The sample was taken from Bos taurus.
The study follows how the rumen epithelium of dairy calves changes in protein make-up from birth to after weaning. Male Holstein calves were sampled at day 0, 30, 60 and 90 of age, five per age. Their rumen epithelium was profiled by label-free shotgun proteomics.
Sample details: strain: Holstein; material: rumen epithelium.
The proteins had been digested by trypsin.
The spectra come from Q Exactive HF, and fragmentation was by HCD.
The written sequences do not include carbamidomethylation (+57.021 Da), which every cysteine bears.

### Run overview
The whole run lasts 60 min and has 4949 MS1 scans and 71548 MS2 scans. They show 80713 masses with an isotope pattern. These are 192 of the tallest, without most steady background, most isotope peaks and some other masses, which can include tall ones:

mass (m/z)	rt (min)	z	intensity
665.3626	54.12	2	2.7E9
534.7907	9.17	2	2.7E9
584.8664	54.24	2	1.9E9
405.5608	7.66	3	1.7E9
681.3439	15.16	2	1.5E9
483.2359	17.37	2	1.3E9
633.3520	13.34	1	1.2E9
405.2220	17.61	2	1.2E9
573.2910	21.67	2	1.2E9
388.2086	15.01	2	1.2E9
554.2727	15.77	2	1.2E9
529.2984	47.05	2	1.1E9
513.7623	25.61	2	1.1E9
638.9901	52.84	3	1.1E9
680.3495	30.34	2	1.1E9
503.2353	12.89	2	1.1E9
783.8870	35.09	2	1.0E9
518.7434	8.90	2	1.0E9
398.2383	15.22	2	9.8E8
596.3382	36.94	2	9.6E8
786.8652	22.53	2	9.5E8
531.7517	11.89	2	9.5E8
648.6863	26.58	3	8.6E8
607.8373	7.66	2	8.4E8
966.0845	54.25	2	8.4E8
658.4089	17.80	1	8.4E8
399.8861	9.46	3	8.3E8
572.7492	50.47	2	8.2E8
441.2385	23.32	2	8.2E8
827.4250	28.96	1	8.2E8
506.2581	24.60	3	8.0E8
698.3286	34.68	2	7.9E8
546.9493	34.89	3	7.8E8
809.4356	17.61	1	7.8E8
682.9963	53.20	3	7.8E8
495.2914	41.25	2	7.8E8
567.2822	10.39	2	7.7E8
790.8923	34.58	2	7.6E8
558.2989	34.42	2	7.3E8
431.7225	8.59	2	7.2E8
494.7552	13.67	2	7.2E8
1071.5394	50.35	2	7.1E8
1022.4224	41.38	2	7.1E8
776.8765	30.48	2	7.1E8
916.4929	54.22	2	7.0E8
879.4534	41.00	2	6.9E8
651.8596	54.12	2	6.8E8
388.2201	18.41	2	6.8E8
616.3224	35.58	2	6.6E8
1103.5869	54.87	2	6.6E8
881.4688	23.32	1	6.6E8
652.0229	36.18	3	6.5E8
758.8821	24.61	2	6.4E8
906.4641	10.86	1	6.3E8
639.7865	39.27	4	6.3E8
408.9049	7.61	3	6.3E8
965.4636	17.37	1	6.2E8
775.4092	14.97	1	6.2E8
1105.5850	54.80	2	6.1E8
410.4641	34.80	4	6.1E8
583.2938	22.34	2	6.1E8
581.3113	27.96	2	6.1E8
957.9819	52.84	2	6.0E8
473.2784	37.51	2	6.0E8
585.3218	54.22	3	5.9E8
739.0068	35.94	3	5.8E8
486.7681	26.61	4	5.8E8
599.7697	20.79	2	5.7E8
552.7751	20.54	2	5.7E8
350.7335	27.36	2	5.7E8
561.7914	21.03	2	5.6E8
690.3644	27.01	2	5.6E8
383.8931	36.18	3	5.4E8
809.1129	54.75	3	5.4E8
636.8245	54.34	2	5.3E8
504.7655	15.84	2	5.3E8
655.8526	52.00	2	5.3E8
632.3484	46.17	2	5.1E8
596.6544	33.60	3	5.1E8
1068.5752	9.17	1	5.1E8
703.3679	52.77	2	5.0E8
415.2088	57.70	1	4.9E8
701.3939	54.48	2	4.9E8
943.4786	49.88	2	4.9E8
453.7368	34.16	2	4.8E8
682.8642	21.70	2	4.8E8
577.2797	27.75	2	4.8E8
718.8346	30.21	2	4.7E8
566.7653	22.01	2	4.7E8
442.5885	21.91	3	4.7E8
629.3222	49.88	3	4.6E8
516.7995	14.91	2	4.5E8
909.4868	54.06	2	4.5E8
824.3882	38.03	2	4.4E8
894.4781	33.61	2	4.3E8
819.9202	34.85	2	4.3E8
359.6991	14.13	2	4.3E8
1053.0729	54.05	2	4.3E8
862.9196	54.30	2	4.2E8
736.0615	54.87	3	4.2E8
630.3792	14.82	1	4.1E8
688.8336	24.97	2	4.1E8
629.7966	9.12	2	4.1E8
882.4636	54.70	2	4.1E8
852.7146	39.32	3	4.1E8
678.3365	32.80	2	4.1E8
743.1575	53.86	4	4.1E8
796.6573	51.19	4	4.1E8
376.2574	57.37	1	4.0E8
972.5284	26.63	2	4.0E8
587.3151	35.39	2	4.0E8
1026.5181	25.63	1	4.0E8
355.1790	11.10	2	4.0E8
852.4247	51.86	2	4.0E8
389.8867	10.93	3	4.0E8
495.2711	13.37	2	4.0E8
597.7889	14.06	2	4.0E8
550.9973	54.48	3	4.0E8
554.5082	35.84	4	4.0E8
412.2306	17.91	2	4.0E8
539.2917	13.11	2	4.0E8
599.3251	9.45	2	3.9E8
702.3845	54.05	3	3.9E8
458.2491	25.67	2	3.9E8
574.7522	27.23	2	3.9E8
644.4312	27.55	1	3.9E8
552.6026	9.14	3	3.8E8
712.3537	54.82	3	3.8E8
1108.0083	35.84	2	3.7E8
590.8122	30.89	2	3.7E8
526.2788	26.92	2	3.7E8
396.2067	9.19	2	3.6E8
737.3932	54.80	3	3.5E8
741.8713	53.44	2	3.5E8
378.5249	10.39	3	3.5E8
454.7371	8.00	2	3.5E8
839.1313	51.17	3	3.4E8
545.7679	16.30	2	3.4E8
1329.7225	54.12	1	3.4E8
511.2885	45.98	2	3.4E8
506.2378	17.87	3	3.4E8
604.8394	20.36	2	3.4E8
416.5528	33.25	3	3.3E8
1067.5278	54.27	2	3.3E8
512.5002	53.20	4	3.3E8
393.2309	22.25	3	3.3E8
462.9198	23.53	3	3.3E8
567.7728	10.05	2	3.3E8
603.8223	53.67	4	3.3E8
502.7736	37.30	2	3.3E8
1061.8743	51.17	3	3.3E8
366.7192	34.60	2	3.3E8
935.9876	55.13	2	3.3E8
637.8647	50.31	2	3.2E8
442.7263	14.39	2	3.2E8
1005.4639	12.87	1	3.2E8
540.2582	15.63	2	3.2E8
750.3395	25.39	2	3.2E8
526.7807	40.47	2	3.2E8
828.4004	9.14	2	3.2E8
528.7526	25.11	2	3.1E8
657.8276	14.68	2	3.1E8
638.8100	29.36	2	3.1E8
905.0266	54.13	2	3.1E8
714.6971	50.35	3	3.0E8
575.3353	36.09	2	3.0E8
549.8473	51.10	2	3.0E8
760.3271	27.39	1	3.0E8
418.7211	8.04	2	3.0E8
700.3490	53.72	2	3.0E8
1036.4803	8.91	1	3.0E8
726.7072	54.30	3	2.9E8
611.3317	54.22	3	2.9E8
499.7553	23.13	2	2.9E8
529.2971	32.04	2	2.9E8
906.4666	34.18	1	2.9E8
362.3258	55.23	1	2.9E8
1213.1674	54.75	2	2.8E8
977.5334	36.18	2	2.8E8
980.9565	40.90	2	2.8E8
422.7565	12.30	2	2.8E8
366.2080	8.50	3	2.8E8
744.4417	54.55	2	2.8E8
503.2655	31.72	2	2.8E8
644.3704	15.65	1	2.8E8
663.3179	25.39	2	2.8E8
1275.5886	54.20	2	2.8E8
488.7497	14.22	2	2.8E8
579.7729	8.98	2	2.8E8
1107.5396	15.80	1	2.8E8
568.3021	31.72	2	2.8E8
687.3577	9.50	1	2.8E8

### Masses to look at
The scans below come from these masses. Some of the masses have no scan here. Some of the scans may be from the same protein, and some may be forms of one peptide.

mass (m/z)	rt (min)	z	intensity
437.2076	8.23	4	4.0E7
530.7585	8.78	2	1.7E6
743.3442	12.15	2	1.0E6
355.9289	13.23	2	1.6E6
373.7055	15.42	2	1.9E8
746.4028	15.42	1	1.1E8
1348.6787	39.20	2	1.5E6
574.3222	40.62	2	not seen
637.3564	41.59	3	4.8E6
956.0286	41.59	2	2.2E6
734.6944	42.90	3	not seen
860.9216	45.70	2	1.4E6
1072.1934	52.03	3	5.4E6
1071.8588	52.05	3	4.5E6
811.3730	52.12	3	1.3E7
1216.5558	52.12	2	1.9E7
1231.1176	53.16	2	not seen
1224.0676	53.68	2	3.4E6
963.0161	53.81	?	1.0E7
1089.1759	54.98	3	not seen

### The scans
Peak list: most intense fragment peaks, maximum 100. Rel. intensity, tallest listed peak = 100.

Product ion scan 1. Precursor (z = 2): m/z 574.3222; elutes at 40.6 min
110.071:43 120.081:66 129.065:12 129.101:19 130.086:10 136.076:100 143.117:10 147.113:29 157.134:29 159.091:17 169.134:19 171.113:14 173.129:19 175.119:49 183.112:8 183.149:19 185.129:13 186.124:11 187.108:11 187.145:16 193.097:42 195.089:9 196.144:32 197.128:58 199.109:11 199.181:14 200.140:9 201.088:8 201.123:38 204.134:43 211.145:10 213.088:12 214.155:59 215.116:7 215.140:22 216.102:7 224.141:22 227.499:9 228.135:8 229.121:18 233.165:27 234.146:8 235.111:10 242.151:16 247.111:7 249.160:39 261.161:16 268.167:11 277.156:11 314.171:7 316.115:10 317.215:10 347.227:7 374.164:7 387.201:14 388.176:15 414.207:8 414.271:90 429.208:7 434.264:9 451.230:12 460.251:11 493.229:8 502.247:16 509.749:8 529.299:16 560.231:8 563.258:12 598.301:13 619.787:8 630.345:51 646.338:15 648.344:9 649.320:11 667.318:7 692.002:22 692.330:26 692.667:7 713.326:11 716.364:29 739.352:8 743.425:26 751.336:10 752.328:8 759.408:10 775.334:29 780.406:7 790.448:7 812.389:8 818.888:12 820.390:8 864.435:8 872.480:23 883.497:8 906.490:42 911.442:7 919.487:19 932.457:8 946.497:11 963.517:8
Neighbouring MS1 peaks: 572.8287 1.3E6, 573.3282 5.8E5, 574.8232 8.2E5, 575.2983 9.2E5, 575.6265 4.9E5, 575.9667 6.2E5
Top hit: QIYLTDPLGK (prob. 99%)
From: Cystathionine beta-synthase (CBS, A0A3Q1LSY7)
Fragment annotation: y(1)+ (147.113), y(2)+ (204.134), y(3)+ (317.215), y(4)+ (414.271), y(5)+ (529.299), y(6)+ (630.345), y(7)+ (743.425), y(8)+ (906.490), b(2)+ (242.151), y(1)-H2O+ (129.101), y(1)-NH3+ (130.086), y(2)-H2O+ (186.124), y(2)-NH3+ (187.108), b(2)-H2O+ (224.141), b(3)-H2O+ (387.201), b(6)-H2O+ (716.364), a(2)+ (214.155), internal PLG (268.167), internal YLTD (493.229), Imm-Y (136.076)

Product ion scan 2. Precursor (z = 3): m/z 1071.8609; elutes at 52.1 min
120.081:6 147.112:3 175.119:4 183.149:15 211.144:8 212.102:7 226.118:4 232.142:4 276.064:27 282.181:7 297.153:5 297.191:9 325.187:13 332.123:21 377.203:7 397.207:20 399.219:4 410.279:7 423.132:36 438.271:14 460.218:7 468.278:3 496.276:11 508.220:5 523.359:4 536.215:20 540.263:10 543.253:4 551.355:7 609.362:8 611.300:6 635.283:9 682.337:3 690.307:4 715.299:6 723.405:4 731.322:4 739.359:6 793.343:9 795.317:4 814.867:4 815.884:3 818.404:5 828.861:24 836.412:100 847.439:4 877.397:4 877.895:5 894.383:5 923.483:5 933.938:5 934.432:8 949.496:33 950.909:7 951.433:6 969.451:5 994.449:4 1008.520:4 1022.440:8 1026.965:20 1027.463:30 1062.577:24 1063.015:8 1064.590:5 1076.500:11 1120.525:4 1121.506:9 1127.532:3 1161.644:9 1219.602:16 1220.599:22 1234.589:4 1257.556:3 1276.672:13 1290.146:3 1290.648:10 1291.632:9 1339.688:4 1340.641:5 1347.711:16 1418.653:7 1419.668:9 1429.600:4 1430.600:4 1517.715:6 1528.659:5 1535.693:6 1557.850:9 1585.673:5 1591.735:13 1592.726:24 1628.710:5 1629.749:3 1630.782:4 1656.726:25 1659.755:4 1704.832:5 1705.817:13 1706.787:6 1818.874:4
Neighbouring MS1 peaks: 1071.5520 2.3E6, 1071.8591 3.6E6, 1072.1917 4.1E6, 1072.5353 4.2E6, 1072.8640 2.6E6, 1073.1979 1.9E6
Top hit: DCFIVYQGHHGDVGAPIADVILPGAAYTEK (prob. 99%)
From: NADH-ubiquinone oxidoreductase 75 kDa subunit, mitochondrial (NDUFS1, P15690)
Fragment annotation: y(1)+ (147.112), y(3)+ (377.203), y(4)+ (540.263), y(5)+ (611.300), y(6)+ (682.337), y(7)+ (739.359), y(8)+ (836.412), y(9)+ (949.496), y(10)+ (1062.577), y(11)+ (1161.644), y(12)+ (1276.672), y(13)+ (1347.711), y(15)+ (1557.850), y(25)++ (1290.146), y(26)++ (1339.688), b(2)+ (276.064), b(3)+ (423.132), b(4)+ (536.215), b(5)+ (635.283), b(10)+ (1257.556), b(12)+ (1429.600), b(12)++ (715.299), b(13)+ (1528.659), b(14)+ (1585.673), b(14)++ (793.343), b(15)+ (1656.726), b(15)++ (828.861), b(16)++ (877.397), b(17)++ (933.938), b(18)++ (969.451), b(19)++ (1026.965), b(20)++ (1076.500), y(5)-H2O++ (297.153), y(8)-H2O+ (818.404), a(4)+ (508.220), internal PI-CO (183.149), internal PI (211.144), internal GAP (226.118), internal API (282.181), internal PIAD (397.207), internal IADV (399.219), internal PGAAY (460.218), internal PIADV (496.276), internal PIADVI (609.362), Imm-F (120.081), b(16)++ iso1 (877.895), b(17)++ iso1 (934.432), b(19)++ iso1 (1027.463), y(25)++ iso1 (1290.648), b(12)+ iso1 (1430.600)
Apparently also in the isolation window: PGGLLLGDEAPNFEANTTIGR/2 at m/z 1071.54, with y(1)+ (175.119), b(3)+ (212.102), y(2)+ (232.142), b(4)+ (325.187), b(5)+ (438.271), b(6)+ (551.355), b(8)+ (723.405), b(10)+ (923.483), y(11)+ (1219.602), y(15)+ (1591.735)

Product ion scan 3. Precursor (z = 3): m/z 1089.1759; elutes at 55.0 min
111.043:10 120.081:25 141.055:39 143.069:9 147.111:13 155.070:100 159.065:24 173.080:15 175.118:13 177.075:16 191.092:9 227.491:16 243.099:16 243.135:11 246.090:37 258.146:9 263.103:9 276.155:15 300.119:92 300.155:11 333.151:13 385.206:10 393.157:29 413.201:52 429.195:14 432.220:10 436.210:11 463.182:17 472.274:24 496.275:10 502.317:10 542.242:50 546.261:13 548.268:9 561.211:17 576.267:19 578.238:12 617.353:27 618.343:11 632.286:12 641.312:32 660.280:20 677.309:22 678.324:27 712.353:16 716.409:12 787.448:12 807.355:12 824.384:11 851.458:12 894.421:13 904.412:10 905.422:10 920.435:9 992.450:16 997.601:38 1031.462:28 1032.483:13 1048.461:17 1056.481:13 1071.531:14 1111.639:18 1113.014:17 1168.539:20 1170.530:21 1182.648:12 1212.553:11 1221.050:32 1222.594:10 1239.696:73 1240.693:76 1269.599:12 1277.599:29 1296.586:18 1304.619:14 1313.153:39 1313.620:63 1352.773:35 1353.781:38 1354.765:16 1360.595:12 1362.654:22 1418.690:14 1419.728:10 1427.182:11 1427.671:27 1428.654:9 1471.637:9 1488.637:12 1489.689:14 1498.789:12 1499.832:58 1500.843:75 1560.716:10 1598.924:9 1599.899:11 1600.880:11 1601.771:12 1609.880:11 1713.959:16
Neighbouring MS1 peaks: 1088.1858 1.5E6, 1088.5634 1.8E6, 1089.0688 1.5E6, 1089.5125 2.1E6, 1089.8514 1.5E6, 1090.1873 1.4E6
Top hit: [+42.0106]-AEGLEVALTDLQSSWNNVQHHTDEISSSR (prob. 99%)
From: Protein-glutamine gamma-glutamyltransferase 5 (TGM5, A0A3Q1MID2)
Fragment annotation: y(1)+ (175.118), y(4)+ (436.210), y(8)+ (894.421), y(9)+ (1031.462), y(10)+ (1168.539), y(11)+ (1296.586), y(15)++ (905.422), y(17)++ (992.450), y(18)++ (1056.481), y(19)++ (1113.014), y(20)++ (1170.530), y(21)++ (1221.050), y(22)++ (1277.599), y(24)++ (1362.654), y(25)++ (1427.182), b(2)+ (243.099), b(3)+ (300.119), b(4)+ (413.201), b(5)+ (542.242), b(6)+ (641.312), b(7)+ (712.353), y(10)-NH3++ (576.267), y(21)-NH3++ (1212.553), y(23)-NH3++ (1304.619), a(4)+ (385.206), internal EGL (300.155), internal EGLE (429.195)

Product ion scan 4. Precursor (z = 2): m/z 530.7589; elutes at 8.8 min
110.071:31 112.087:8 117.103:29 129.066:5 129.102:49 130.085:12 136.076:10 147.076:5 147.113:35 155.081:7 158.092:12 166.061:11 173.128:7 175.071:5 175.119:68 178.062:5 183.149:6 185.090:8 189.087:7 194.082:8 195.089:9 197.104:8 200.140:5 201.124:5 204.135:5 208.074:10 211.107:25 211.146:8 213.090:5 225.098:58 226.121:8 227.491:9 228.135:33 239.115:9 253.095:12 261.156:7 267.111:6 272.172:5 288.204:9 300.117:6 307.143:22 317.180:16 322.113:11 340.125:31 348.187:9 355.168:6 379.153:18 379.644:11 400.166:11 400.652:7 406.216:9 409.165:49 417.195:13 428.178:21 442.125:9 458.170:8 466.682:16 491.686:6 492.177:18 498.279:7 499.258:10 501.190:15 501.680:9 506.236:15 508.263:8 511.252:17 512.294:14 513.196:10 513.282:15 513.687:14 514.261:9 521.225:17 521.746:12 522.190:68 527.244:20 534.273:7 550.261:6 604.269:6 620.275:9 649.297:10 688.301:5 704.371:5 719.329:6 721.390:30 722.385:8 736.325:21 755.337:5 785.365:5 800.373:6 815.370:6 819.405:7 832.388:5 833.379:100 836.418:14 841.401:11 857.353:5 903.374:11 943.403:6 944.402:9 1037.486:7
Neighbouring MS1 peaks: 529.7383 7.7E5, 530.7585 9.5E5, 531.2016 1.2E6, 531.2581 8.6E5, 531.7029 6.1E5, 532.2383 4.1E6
Top hit: VQPSDQVCK (prob. 99%)
From: Cystathionine beta-synthase (CBS, A0A3Q1LSY7)
Fragment annotation: y(1)+ (147.113), y(2)+ (307.143), y(3)+ (406.216), y(4)+ (534.273), y(5)+ (649.297), y(6)+ (736.325), y(7)+ (833.379), y(7)++ (417.195), b(2)+ (228.135), b(5)+ (527.244), y(1)-H2O+ (129.102), y(1)-NH3+ (130.085), y(7)-H2O+ (815.370), y(8)-NH3+ (944.402), b(2)-NH3+ (211.107), a(2)+ (200.140), prec-H2O++ (521.746), internal PSD (300.117), internal QPSD (428.178)

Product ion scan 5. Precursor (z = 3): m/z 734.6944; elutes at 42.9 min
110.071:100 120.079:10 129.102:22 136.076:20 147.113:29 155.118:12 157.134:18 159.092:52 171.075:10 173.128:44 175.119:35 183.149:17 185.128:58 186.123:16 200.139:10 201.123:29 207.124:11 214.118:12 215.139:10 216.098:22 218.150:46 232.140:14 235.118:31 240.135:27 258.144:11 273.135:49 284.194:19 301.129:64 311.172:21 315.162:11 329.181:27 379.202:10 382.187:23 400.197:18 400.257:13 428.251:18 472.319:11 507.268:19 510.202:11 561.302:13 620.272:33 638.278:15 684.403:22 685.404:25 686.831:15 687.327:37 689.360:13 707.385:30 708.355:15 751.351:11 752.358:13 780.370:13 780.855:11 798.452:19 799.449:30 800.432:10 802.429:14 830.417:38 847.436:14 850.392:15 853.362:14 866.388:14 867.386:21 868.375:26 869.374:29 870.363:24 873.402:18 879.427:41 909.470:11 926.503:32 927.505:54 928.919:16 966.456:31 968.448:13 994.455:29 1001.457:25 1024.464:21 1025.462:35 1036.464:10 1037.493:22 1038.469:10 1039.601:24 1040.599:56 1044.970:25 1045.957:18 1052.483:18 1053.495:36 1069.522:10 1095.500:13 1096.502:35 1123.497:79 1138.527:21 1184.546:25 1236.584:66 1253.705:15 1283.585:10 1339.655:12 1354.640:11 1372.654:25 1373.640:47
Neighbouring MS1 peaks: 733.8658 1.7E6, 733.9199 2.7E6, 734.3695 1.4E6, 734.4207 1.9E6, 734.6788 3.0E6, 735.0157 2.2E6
Top hit: HYVYGPIPHTFEEEWVAK (prob. 99%)
From: Cytochrome c oxidase subunit 4 isoform 1, mitochondrial (COX4I1, P00423)
Fragment annotation: y(1)+ (147.113), y(2)+ (218.150), y(8)+ (1037.493), y(11)+ (1372.654), y(11)++ (686.831), b(2)+ (301.129), b(3)+ (400.197), b(7)+ (830.417), b(14)++ (850.392), y(1)-H2O+ (129.102), y(2)-H2O+ (200.139), y(2)-NH3+ (201.123), y(7)-NH3+ (873.402), y(11)-H2O+ (1354.640), b(3)-H2O+ (382.187), a(2)+ (273.135), a(7)+ (802.429), Imm-H (110.071), Imm-F (120.079), Imm-Y (136.076), Imm-W (159.092)
Apparently also in the isolation window: LSGAQADWHIEDGDSIQFGR/3 at m/z 734.68, with y(1)+ (175.119), y(2)+ (232.140), b(3)+ (258.144), b(4)+ (329.181), y(4)+ (507.268), y(6)+ (707.385), y(8)+ (879.427), y(9)+ (994.455), y(10)+ (1123.497), y(11)+ (1236.584), y(12)+ (1373.640)

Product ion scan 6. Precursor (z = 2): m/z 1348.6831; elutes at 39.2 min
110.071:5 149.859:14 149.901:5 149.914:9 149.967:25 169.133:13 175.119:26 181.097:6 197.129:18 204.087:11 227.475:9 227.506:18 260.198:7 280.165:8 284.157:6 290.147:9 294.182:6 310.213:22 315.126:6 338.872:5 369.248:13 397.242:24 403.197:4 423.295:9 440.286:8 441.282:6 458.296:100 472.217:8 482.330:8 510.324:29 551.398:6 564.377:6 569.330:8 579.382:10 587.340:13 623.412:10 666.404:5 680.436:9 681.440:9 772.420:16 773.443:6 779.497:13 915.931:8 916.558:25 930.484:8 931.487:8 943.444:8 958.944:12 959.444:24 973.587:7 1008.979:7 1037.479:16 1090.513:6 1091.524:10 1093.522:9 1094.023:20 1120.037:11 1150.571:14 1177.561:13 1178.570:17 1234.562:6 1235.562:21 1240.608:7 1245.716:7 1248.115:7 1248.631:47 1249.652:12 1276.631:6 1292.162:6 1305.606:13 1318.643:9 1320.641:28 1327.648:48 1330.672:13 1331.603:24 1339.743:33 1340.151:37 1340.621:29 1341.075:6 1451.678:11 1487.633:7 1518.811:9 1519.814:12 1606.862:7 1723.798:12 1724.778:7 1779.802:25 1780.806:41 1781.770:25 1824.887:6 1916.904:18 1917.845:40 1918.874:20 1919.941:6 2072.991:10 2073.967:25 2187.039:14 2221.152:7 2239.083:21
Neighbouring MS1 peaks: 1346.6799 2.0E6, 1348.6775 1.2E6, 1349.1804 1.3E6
Top hit: LSPVILGVHGGSQ[+0.9840]CLSCGTGQEPTLK (prob. 70%)
From: Interleukin-1 (IL1F5, Q0VC52), if the peptide is right
Fragment annotation: y(2)+ (260.198), y(4)+ (458.296), y(5)+ (587.340), y(7)+ (772.420), y(9)+ (930.484), y(10)+ (1090.513), y(11)+ (1177.561), y(17)+ (1780.806), y(18)+ (1917.845), y(18)++ (959.444), y(19)++ (1008.979), y(20)+ (2073.967), y(20)++ (1037.479), y(21)+ (2187.039), y(21)++ (1094.023), y(22)++ (1150.571), y(24)++ (1248.631), b(4)+ (397.242), b(5)+ (510.324), b(6)+ (623.412), b(7)+ (680.436), b(8)+ (779.497), b(9)+ (916.558), b(10)+ (973.587), b(15)+ (1519.814), b(22)+ (2239.083), b(22)++ (1120.037), y(4)-H2O+ (440.286), y(5)-H2O+ (569.330), b(3)-H2O+ (280.165), prec-NH3++ (1340.151), internal PV-CO (169.133), internal PV (197.129), internal PVI (310.213), internal PVIL (423.295), Imm-H (110.071), y(9)+ iso1 (931.487), y(11)+ iso1 (1178.570)

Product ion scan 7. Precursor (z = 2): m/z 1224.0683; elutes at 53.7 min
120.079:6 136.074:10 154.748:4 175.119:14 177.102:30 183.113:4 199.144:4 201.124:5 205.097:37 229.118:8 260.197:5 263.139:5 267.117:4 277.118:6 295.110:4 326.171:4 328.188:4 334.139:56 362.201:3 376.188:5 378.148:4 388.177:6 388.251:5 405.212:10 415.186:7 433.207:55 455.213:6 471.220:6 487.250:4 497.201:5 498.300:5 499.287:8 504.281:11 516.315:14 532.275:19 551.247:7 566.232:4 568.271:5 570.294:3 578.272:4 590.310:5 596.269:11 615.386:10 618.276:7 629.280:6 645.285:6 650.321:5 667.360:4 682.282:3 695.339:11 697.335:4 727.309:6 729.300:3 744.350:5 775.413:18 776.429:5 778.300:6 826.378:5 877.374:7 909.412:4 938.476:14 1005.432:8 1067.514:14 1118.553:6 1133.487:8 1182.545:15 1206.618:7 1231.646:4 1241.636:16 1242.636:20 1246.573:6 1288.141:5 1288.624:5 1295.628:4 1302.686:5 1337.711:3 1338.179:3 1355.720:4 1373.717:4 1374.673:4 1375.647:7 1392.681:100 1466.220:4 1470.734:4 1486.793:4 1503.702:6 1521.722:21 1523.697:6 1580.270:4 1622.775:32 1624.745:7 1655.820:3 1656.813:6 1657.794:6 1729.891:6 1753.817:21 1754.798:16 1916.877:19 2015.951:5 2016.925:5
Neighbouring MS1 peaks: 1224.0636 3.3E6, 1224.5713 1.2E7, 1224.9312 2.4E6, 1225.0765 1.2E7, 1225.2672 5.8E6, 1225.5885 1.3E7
Top hit: not identified

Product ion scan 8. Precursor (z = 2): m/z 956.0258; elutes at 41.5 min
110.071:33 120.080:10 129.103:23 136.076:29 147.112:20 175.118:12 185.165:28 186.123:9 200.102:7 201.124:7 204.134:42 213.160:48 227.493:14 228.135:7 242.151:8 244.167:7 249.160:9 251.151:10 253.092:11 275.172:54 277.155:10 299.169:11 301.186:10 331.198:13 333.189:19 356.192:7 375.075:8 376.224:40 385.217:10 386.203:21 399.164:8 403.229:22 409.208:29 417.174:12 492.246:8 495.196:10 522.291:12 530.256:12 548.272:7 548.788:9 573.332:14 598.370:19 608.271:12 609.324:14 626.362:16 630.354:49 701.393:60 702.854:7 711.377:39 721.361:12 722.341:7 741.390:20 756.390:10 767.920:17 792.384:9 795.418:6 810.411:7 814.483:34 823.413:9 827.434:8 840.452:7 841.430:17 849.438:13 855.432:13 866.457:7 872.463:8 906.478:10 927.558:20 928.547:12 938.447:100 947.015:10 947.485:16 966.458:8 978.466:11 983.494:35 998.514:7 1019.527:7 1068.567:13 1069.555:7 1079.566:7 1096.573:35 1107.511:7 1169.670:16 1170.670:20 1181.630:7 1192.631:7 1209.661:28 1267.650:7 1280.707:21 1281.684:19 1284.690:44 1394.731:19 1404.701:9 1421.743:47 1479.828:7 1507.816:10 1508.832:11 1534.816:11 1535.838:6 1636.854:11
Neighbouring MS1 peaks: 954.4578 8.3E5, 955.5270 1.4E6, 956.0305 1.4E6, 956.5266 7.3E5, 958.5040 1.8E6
Top hit: VLYLHDNQLLAGGLQAGK at M+1 (prob. 99%)
From: Interleukin-1 (IL1F5, Q0VC52)
Fragment annotation: y(1)+ (147.112), y(2)+ (204.134), y(3)+ (275.172), y(4)+ (403.229), y(6)+ (573.332), y(7)+ (630.354), y(8)+ (701.393), y(9)+ (814.483), y(10)+ (927.558), y(12)+ (1169.670), y(13)+ (1284.690), y(14)+ (1421.743), y(14)++ (711.377), y(15)+ (1534.816), y(15)++ (767.920), y(16)++ (849.438), b(2)+ (213.160), b(3)+ (376.224), b(5)+ (626.362), b(6)+ (741.390), b(7)+ (855.432), b(8)+ (983.494), b(9)+ (1096.573), b(9)++ (548.788), b(10)+ (1209.661), b(11)+ (1280.707), b(13)+ (1394.731), b(14)+ (1507.816), y(1)-H2O+ (129.103), y(2)-H2O+ (186.123), y(4)-H2O+ (385.217), y(4)-NH3+ (386.203), y(13)-NH3+ (1267.650), y(14)-NH3+ (1404.701), y(14)-NH3++ (702.854), y(16)-H2O++ (840.452), b(8)-NH3+ (966.458), b(9)-NH3+ (1079.566), b(10)-NH3+ (1192.631), a(2)+ (185.165), a(5)+ (598.370), a(7)+ (827.434), a(14)+ (1479.828), prec-NH3++ (947.015), internal QA (200.102), internal GGL (228.135), internal QL (242.151), internal LY-CO (249.160), internal LH (251.151), internal HD (253.092), internal LY (277.155), internal GLQ (299.169), internal NQL (356.192), internal HDNQ (495.196), Imm-H (110.071), Imm-Y (136.076), y(12)+ iso1 (1170.670), b(14)+ iso1 (1508.832)

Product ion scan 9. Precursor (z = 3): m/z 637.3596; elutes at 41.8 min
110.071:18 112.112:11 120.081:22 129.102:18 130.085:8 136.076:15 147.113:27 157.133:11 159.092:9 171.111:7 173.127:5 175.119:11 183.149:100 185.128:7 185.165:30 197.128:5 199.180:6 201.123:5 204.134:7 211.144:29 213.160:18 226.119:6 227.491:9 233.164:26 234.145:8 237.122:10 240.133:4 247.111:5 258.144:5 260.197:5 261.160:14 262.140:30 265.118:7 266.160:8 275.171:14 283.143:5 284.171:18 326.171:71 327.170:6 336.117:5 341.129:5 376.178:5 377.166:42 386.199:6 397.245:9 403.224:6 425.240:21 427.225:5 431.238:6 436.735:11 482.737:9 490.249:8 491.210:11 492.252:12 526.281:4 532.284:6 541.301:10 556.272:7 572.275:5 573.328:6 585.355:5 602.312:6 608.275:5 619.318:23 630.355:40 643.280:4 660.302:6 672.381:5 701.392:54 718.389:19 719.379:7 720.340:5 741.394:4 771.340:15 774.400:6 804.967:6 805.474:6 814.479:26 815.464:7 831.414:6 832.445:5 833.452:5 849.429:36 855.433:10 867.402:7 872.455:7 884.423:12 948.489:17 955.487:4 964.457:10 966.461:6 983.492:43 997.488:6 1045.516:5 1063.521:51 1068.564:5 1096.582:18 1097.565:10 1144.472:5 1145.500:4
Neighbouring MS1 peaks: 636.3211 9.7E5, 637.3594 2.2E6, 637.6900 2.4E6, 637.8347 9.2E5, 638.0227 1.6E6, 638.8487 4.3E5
Top hit: VLYLHDNQLLAGGLQAGK (prob. 90%)
From: Interleukin-1 (IL1F5, Q0VC52)
Fragment annotation: y(1)+ (147.113), y(2)+ (204.134), y(3)+ (275.171), y(7)+ (630.355), y(8)+ (701.392), y(9)+ (814.479), b(2)+ (213.160), b(6)+ (741.394), b(7)+ (855.433), b(8)+ (983.492), b(8)++ (492.252), b(9)+ (1096.582), y(1)-H2O+ (129.102), y(1)-NH3+ (130.085), y(3)-NH3+ (258.144), y(4)-NH3+ (386.199), b(8)-NH3+ (966.461), a(2)+ (185.165), Imm-H (110.071), Imm-Y (136.076)

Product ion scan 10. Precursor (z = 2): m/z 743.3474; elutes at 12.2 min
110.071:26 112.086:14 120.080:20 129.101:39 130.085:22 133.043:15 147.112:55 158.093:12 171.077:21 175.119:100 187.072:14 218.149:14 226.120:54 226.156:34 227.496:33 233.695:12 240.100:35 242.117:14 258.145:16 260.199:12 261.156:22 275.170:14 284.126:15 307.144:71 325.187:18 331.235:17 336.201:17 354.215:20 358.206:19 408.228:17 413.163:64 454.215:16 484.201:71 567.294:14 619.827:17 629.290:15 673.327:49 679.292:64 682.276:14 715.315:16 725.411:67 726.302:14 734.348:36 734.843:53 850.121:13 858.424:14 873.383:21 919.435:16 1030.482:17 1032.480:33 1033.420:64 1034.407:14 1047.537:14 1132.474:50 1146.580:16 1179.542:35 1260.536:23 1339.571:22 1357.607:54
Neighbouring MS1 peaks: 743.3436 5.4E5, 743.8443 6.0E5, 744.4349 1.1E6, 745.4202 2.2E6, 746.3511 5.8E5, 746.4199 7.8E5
Top hit: KPQVCSASSSFCK (prob. 99%)
From: Lymphocyte antigen 6D (LY6D, Q148C3)
Fragment annotation: y(1)+ (147.112), y(2)+ (307.144), y(3)+ (454.215), y(6)+ (715.315), y(8)+ (873.383), y(9)+ (1033.420), y(10)+ (1132.474), y(11)+ (1260.536), y(12)+ (1357.607), y(12)++ (679.292), b(2)+ (226.156), b(3)+ (354.215), b(8)+ (858.424), b(10)+ (1032.480), b(11)+ (1179.542), b(12)+ (1339.571), y(1)-H2O+ (129.101), y(1)-NH3+ (130.085), b(3)-H2O+ (336.201), prec-H2O++ (734.348), prec-NH3++ (734.843), internal PQ (226.120), internal PQV (325.187), Imm-F (120.080), Imm-C(cam) (133.043)

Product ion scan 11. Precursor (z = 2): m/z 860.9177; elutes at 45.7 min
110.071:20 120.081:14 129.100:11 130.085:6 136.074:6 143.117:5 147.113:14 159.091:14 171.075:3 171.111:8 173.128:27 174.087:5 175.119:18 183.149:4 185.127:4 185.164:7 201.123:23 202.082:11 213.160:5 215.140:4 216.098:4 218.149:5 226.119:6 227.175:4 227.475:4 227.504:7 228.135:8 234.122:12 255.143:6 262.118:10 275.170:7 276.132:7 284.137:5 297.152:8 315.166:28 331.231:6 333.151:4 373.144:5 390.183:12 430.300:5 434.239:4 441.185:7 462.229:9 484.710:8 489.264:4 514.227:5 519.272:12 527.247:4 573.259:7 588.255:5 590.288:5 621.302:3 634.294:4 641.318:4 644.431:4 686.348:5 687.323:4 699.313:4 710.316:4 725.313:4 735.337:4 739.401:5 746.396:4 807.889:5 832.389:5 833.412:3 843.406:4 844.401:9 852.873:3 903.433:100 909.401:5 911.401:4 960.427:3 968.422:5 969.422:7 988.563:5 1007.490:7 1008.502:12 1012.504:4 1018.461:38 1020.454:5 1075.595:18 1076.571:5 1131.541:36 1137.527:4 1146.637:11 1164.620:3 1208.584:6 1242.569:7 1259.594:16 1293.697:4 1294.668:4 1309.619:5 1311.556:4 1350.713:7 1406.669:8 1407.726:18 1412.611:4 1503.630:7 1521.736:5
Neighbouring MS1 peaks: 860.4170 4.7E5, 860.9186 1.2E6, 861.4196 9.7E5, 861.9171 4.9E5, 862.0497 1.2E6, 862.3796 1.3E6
Top hit: SLNFQIDPATDCALR (prob. 99%)
From: Protein-glutamine gamma-glutamyltransferase 5 (TGM5, A0A3Q1MID2)
Fragment annotation: y(1)+ (175.119), y(4)+ (519.272), y(5)+ (634.294), y(6)+ (735.337), y(8)+ (903.433), y(9)+ (1018.461), y(10)+ (1131.541), y(11)+ (1259.594), y(12)+ (1406.669), b(2)+ (201.123), b(3)+ (315.166), b(4)+ (462.229), b(5)+ (590.288), y(11)-NH3+ (1242.569), y(11)-H2O++ (621.302), b(3)-H2O+ (297.152), b(5)-NH3+ (573.259), b(6)-NH3+ (686.348), a(2)+ (173.128), a(4)+ (434.239), internal AL (185.127), internal LN (228.135), internal NF-CO (234.122), internal NF (262.118), internal FQ (276.132), Imm-F (120.081)

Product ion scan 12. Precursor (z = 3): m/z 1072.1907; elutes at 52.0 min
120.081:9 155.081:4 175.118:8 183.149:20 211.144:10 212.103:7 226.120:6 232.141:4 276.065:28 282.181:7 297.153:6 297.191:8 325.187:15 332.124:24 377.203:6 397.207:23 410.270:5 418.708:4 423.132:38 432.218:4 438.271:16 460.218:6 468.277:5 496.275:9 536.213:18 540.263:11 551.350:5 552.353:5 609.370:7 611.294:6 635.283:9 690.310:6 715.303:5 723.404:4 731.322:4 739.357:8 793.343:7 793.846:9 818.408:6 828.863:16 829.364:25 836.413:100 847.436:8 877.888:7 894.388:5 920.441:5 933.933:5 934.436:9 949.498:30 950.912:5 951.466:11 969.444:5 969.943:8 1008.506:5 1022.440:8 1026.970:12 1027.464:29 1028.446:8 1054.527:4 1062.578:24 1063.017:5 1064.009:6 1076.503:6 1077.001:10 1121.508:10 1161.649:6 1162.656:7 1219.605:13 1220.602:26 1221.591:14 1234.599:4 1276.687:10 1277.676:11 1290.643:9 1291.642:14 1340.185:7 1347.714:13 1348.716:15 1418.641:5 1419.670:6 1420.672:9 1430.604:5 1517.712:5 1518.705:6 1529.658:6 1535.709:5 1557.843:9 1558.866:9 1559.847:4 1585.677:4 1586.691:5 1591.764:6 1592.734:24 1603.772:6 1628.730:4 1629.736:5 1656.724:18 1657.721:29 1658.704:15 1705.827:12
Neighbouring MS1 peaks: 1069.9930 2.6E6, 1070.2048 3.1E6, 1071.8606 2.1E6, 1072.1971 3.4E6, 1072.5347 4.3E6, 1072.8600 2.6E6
Top hit: DCFIVYQGHHGDVGAPIADVILPGAAYTEK at M+1 (prob. 80%)
From: NADH-ubiquinone oxidoreductase 75 kDa subunit, mitochondrial (NDUFS1, P15690), if the peptide is right
Fragment annotation: y(3)+ (377.203), y(4)+ (540.263), y(5)+ (611.294), y(7)+ (739.357), y(8)+ (836.413), y(8)++ (418.708), y(9)+ (949.498), y(10)+ (1062.578), y(11)+ (1161.649), y(12)+ (1276.687), y(13)+ (1347.714), y(15)+ (1557.843), b(2)+ (276.065), b(3)+ (423.132), b(4)+ (536.213), b(5)+ (635.283), b(12)++ (715.303), b(14)+ (1585.677), b(14)++ (793.343), b(15)+ (1656.724), b(15)++ (828.863), b(17)++ (933.933), b(18)++ (969.444), b(19)++ (1026.970), b(20)++ (1076.503), y(5)-H2O++ (297.153), y(8)-H2O+ (818.408), a(15)+ (1628.730), internal GAP (226.120), internal API (282.181), internal VGAP (325.187), internal PIAD (397.207), internal PGAAY (460.218), internal PIADV (496.275), Imm-F (120.081), b(14)++ iso1 (793.846), b(15)++ iso1 (829.364), b(17)++ iso1 (934.436), b(18)++ iso1 (969.943), b(19)++ iso1 (1027.464), b(20)++ iso1 (1077.001), y(11)+ iso1 (1162.656), y(13)+ iso1 (1348.716), b(14)+ iso1 (1586.691), a(15)+ iso1 (1629.736), b(15)+ iso1 (1657.721)

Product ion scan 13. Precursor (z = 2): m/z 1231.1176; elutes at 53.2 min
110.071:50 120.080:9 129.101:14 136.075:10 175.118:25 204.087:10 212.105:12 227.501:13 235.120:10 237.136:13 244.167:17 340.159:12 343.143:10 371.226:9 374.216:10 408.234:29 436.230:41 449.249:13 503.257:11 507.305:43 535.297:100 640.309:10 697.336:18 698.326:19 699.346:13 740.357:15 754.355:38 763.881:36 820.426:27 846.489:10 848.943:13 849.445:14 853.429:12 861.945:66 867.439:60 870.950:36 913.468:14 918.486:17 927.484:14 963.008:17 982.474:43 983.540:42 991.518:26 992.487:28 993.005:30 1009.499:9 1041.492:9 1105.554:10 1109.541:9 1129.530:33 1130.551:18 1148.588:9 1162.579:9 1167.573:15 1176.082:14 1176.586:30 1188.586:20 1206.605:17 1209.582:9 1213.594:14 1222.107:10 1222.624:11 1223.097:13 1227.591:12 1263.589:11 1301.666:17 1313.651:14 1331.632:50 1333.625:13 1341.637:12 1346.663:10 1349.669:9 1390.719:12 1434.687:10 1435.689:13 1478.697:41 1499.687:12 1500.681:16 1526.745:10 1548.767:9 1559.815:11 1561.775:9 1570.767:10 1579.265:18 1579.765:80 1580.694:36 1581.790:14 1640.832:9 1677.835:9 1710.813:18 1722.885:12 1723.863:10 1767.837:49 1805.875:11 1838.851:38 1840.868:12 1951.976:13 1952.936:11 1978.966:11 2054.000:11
Top hit: KIEIGDGAELTADFLYDEVHPK at M+1 (prob. 50%) / TISGPFNPPASPRLGNASEGHGAAR (prob. 15%)
More than one peptide fits the precursor and some of the fragments.
From: Twinfilin actin binding protein 2 (TWF2, A0AAA9RYK0), if the peptide is right
Fragment annotation (top candidate): y(2)+ (244.167), y(11)+ (1333.625), y(12)+ (1434.687), b(3)+ (371.226), b(9)+ (913.468), b(13)+ (1313.651), y(1)-H2O+ (129.101), y(9)-NH3+ (1130.551), b(18)-NH3++ (982.474), prec-NH3++ (1222.107), Imm-H (110.071), Imm-F (120.080), Imm-Y (136.075), y(12)+ iso1 (1435.689)

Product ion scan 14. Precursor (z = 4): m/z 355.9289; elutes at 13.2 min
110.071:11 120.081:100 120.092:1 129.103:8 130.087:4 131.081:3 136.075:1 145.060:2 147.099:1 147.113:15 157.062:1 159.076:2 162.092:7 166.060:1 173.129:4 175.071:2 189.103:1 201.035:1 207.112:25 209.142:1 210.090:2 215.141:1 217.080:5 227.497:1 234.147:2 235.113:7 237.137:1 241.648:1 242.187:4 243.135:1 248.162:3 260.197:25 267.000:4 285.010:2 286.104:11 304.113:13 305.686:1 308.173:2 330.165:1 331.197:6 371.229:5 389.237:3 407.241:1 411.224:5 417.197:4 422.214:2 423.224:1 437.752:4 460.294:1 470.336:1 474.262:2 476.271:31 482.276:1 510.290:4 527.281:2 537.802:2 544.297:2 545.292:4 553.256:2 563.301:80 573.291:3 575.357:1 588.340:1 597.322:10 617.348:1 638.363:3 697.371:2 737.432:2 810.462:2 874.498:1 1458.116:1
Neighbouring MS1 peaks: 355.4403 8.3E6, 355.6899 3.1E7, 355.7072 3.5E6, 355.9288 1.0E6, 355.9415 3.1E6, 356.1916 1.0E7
Top hit: SAGCPHLSGAHLGR at M+1 (prob. 60%)
From: Cystathionine beta-synthase (CBS, A0A3Q1LSY7), if the peptide is right
Fragment annotation: y(4)+ (482.276), y(4)++ (241.648), y(7)+ (697.371), y(8)+ (810.462), y(9)++ (474.262), b(2)+ (159.076), a(2)+ (131.081), Imm-H (110.071)

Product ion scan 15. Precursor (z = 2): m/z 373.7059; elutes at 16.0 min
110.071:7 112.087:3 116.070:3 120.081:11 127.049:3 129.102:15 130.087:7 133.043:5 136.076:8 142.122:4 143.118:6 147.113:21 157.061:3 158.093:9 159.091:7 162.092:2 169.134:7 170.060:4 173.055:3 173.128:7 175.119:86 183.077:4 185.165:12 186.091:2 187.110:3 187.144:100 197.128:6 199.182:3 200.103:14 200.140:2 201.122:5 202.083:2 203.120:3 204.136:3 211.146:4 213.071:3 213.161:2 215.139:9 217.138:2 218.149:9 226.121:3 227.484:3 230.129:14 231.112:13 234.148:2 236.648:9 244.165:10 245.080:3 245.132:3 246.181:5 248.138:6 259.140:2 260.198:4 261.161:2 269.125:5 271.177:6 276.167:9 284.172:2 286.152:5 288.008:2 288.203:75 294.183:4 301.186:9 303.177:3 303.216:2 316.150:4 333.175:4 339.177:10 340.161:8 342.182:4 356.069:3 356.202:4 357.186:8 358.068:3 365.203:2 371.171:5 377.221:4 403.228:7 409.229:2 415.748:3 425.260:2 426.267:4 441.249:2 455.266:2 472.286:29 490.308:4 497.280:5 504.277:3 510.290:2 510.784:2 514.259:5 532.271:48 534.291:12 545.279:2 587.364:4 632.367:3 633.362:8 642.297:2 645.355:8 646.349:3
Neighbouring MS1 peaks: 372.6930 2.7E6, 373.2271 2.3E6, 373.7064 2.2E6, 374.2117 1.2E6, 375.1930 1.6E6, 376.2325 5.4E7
Top hit: TLQAEGK (prob. 85%)
From: N-acetylglucosaminyl-phosphatidylinositol de-N-acetylase (PIGL, A6QQ24)
Fragment annotation: y(1)+ (147.113), y(2)+ (204.136), y(3)+ (333.175), y(5)+ (532.271), y(6)+ (645.355), b(2)+ (215.139), y(1)-H2O+ (129.102), y(1)-NH3+ (130.087), y(2)-NH3+ (187.110), y(3)-NH3+ (316.150), y(5)-H2O+ (514.259), b(2)-H2O+ (197.128), a(2)+ (187.144)

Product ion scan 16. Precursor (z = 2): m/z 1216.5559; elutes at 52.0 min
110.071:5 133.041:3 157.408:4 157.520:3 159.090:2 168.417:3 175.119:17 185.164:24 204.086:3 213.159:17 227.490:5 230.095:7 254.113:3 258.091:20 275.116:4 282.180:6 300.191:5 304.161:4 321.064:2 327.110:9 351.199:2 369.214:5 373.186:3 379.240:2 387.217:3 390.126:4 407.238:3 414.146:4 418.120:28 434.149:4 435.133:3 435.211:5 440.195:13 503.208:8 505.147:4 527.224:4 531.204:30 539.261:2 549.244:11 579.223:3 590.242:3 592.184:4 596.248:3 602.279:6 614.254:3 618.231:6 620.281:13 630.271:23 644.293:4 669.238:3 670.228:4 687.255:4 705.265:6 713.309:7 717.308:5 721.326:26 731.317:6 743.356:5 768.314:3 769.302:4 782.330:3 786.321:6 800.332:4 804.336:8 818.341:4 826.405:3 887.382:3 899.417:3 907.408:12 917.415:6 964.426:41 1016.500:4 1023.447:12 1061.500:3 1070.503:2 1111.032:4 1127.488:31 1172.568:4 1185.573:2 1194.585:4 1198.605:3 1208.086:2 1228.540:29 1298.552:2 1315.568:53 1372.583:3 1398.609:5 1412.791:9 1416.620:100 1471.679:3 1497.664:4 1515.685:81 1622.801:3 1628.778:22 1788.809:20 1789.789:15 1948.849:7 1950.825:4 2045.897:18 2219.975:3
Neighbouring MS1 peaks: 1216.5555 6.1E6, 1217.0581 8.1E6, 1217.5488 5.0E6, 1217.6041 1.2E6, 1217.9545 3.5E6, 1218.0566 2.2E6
Top hit: LVSSPCCIVTSTYGWTANMER (prob. 99%)
From: Heat shock protein HSP 90-beta (HSP90AB1, Q76LV1)
Fragment annotation: y(1)+ (175.119), y(2)+ (304.161), y(4)+ (549.244), y(5)+ (620.281), y(6)+ (721.326), y(7)+ (907.408), y(8)+ (964.426), y(9)+ (1127.488), y(10)+ (1228.540), y(11)+ (1315.568), y(12)+ (1416.620), y(13)+ (1515.685), y(14)+ (1628.778), y(15)+ (1788.809), y(16)+ (1948.849), y(17)+ (2045.897), y(17)++ (1023.447), y(19)+ (2219.975), b(2)+ (213.159), b(3)+ (300.191), b(4)+ (387.217), b(7)+ (804.336), b(8)+ (917.415), b(9)+ (1016.500), y(5)-H2O+ (602.279), y(11)-NH3+ (1298.552), y(12)-H2O+ (1398.609), y(13)-H2O+ (1497.664), b(3)-H2O+ (282.180), b(4)-H2O+ (369.214), b(7)-H2O+ (786.321), b(8)-H2O+ (899.417), a(2)+ (185.164), internal PC-CO (230.095), internal PC (258.091), internal PCC (418.120), internal CCI (434.149), internal PCCI (531.204), internal PCCIV (630.271), internal PCCIVT (731.317), Imm-W (159.090)

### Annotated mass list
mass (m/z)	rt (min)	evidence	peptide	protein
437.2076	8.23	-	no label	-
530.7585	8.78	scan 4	VQPSDQVCK	CBS
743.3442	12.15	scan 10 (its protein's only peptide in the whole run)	KPQVCSASSSFCK	LY6D (rests on one peptide)
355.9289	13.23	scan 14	SAGCPHLSGAHLGR at M+1 (uncertain)	CBS, if the peptide is right
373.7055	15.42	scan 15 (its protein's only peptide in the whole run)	TLQAEGK	PIGL (rests on one peptide)
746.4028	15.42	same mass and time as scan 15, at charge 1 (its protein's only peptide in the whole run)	TLQAEGK	PIGL (rests on one peptide)
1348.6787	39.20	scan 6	LSPVILGVHGGSQ[+0.9840]CLSCGTGQEPTLK (uncertain)	IL1F5, if the peptide is right
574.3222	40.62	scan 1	QIYLTDPLGK	CBS
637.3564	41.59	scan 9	VLYLHDNQLLAGGLQAGK	IL1F5
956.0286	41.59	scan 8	VLYLHDNQLLAGGLQAGK at M+1	IL1F5
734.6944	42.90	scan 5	HYVYGPIPHTFEEEWVAK	COX4I1
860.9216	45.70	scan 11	SLNFQIDPATDCALR	TGM5
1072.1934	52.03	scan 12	DCFIVYQGHHGDVGAPIADVILPGAAYTEK at M+1 (uncertain)	NDUFS1, if the peptide is right
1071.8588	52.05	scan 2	DCFIVYQGHHGDVGAPIADVILPGAAYTEK	NDUFS1
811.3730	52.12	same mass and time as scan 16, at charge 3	LVSSPCCIVTSTYGWTANMER	HSP90AB1
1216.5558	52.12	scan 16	LVSSPCCIVTSTYGWTANMER	HSP90AB1
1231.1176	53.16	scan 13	KIEIGDGAELTADFLYDEVHPK at M+1 (uncertain)	TWF2, if the peptide is right
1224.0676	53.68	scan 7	no label	-
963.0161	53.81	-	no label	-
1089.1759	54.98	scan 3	[+42.0106]-AEGLEVALTDLQSSWNNVQHHTDEISSSR	TGM5

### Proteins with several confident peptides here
- Scans 1 and 4: 2 peptides of Cystathionine beta-synthase (CBS, A0A3Q1LSY7). These scans cover residues 500-508 and 516-525 of its 596 residues. Scan 14 may belong here too.
- Scans 3 and 11: 2 peptides of Protein-glutamine gamma-glutamyltransferase 5 (TGM5, A0A3Q1MID2). These scans cover residues 2-30 and 201-215 of its 715 residues.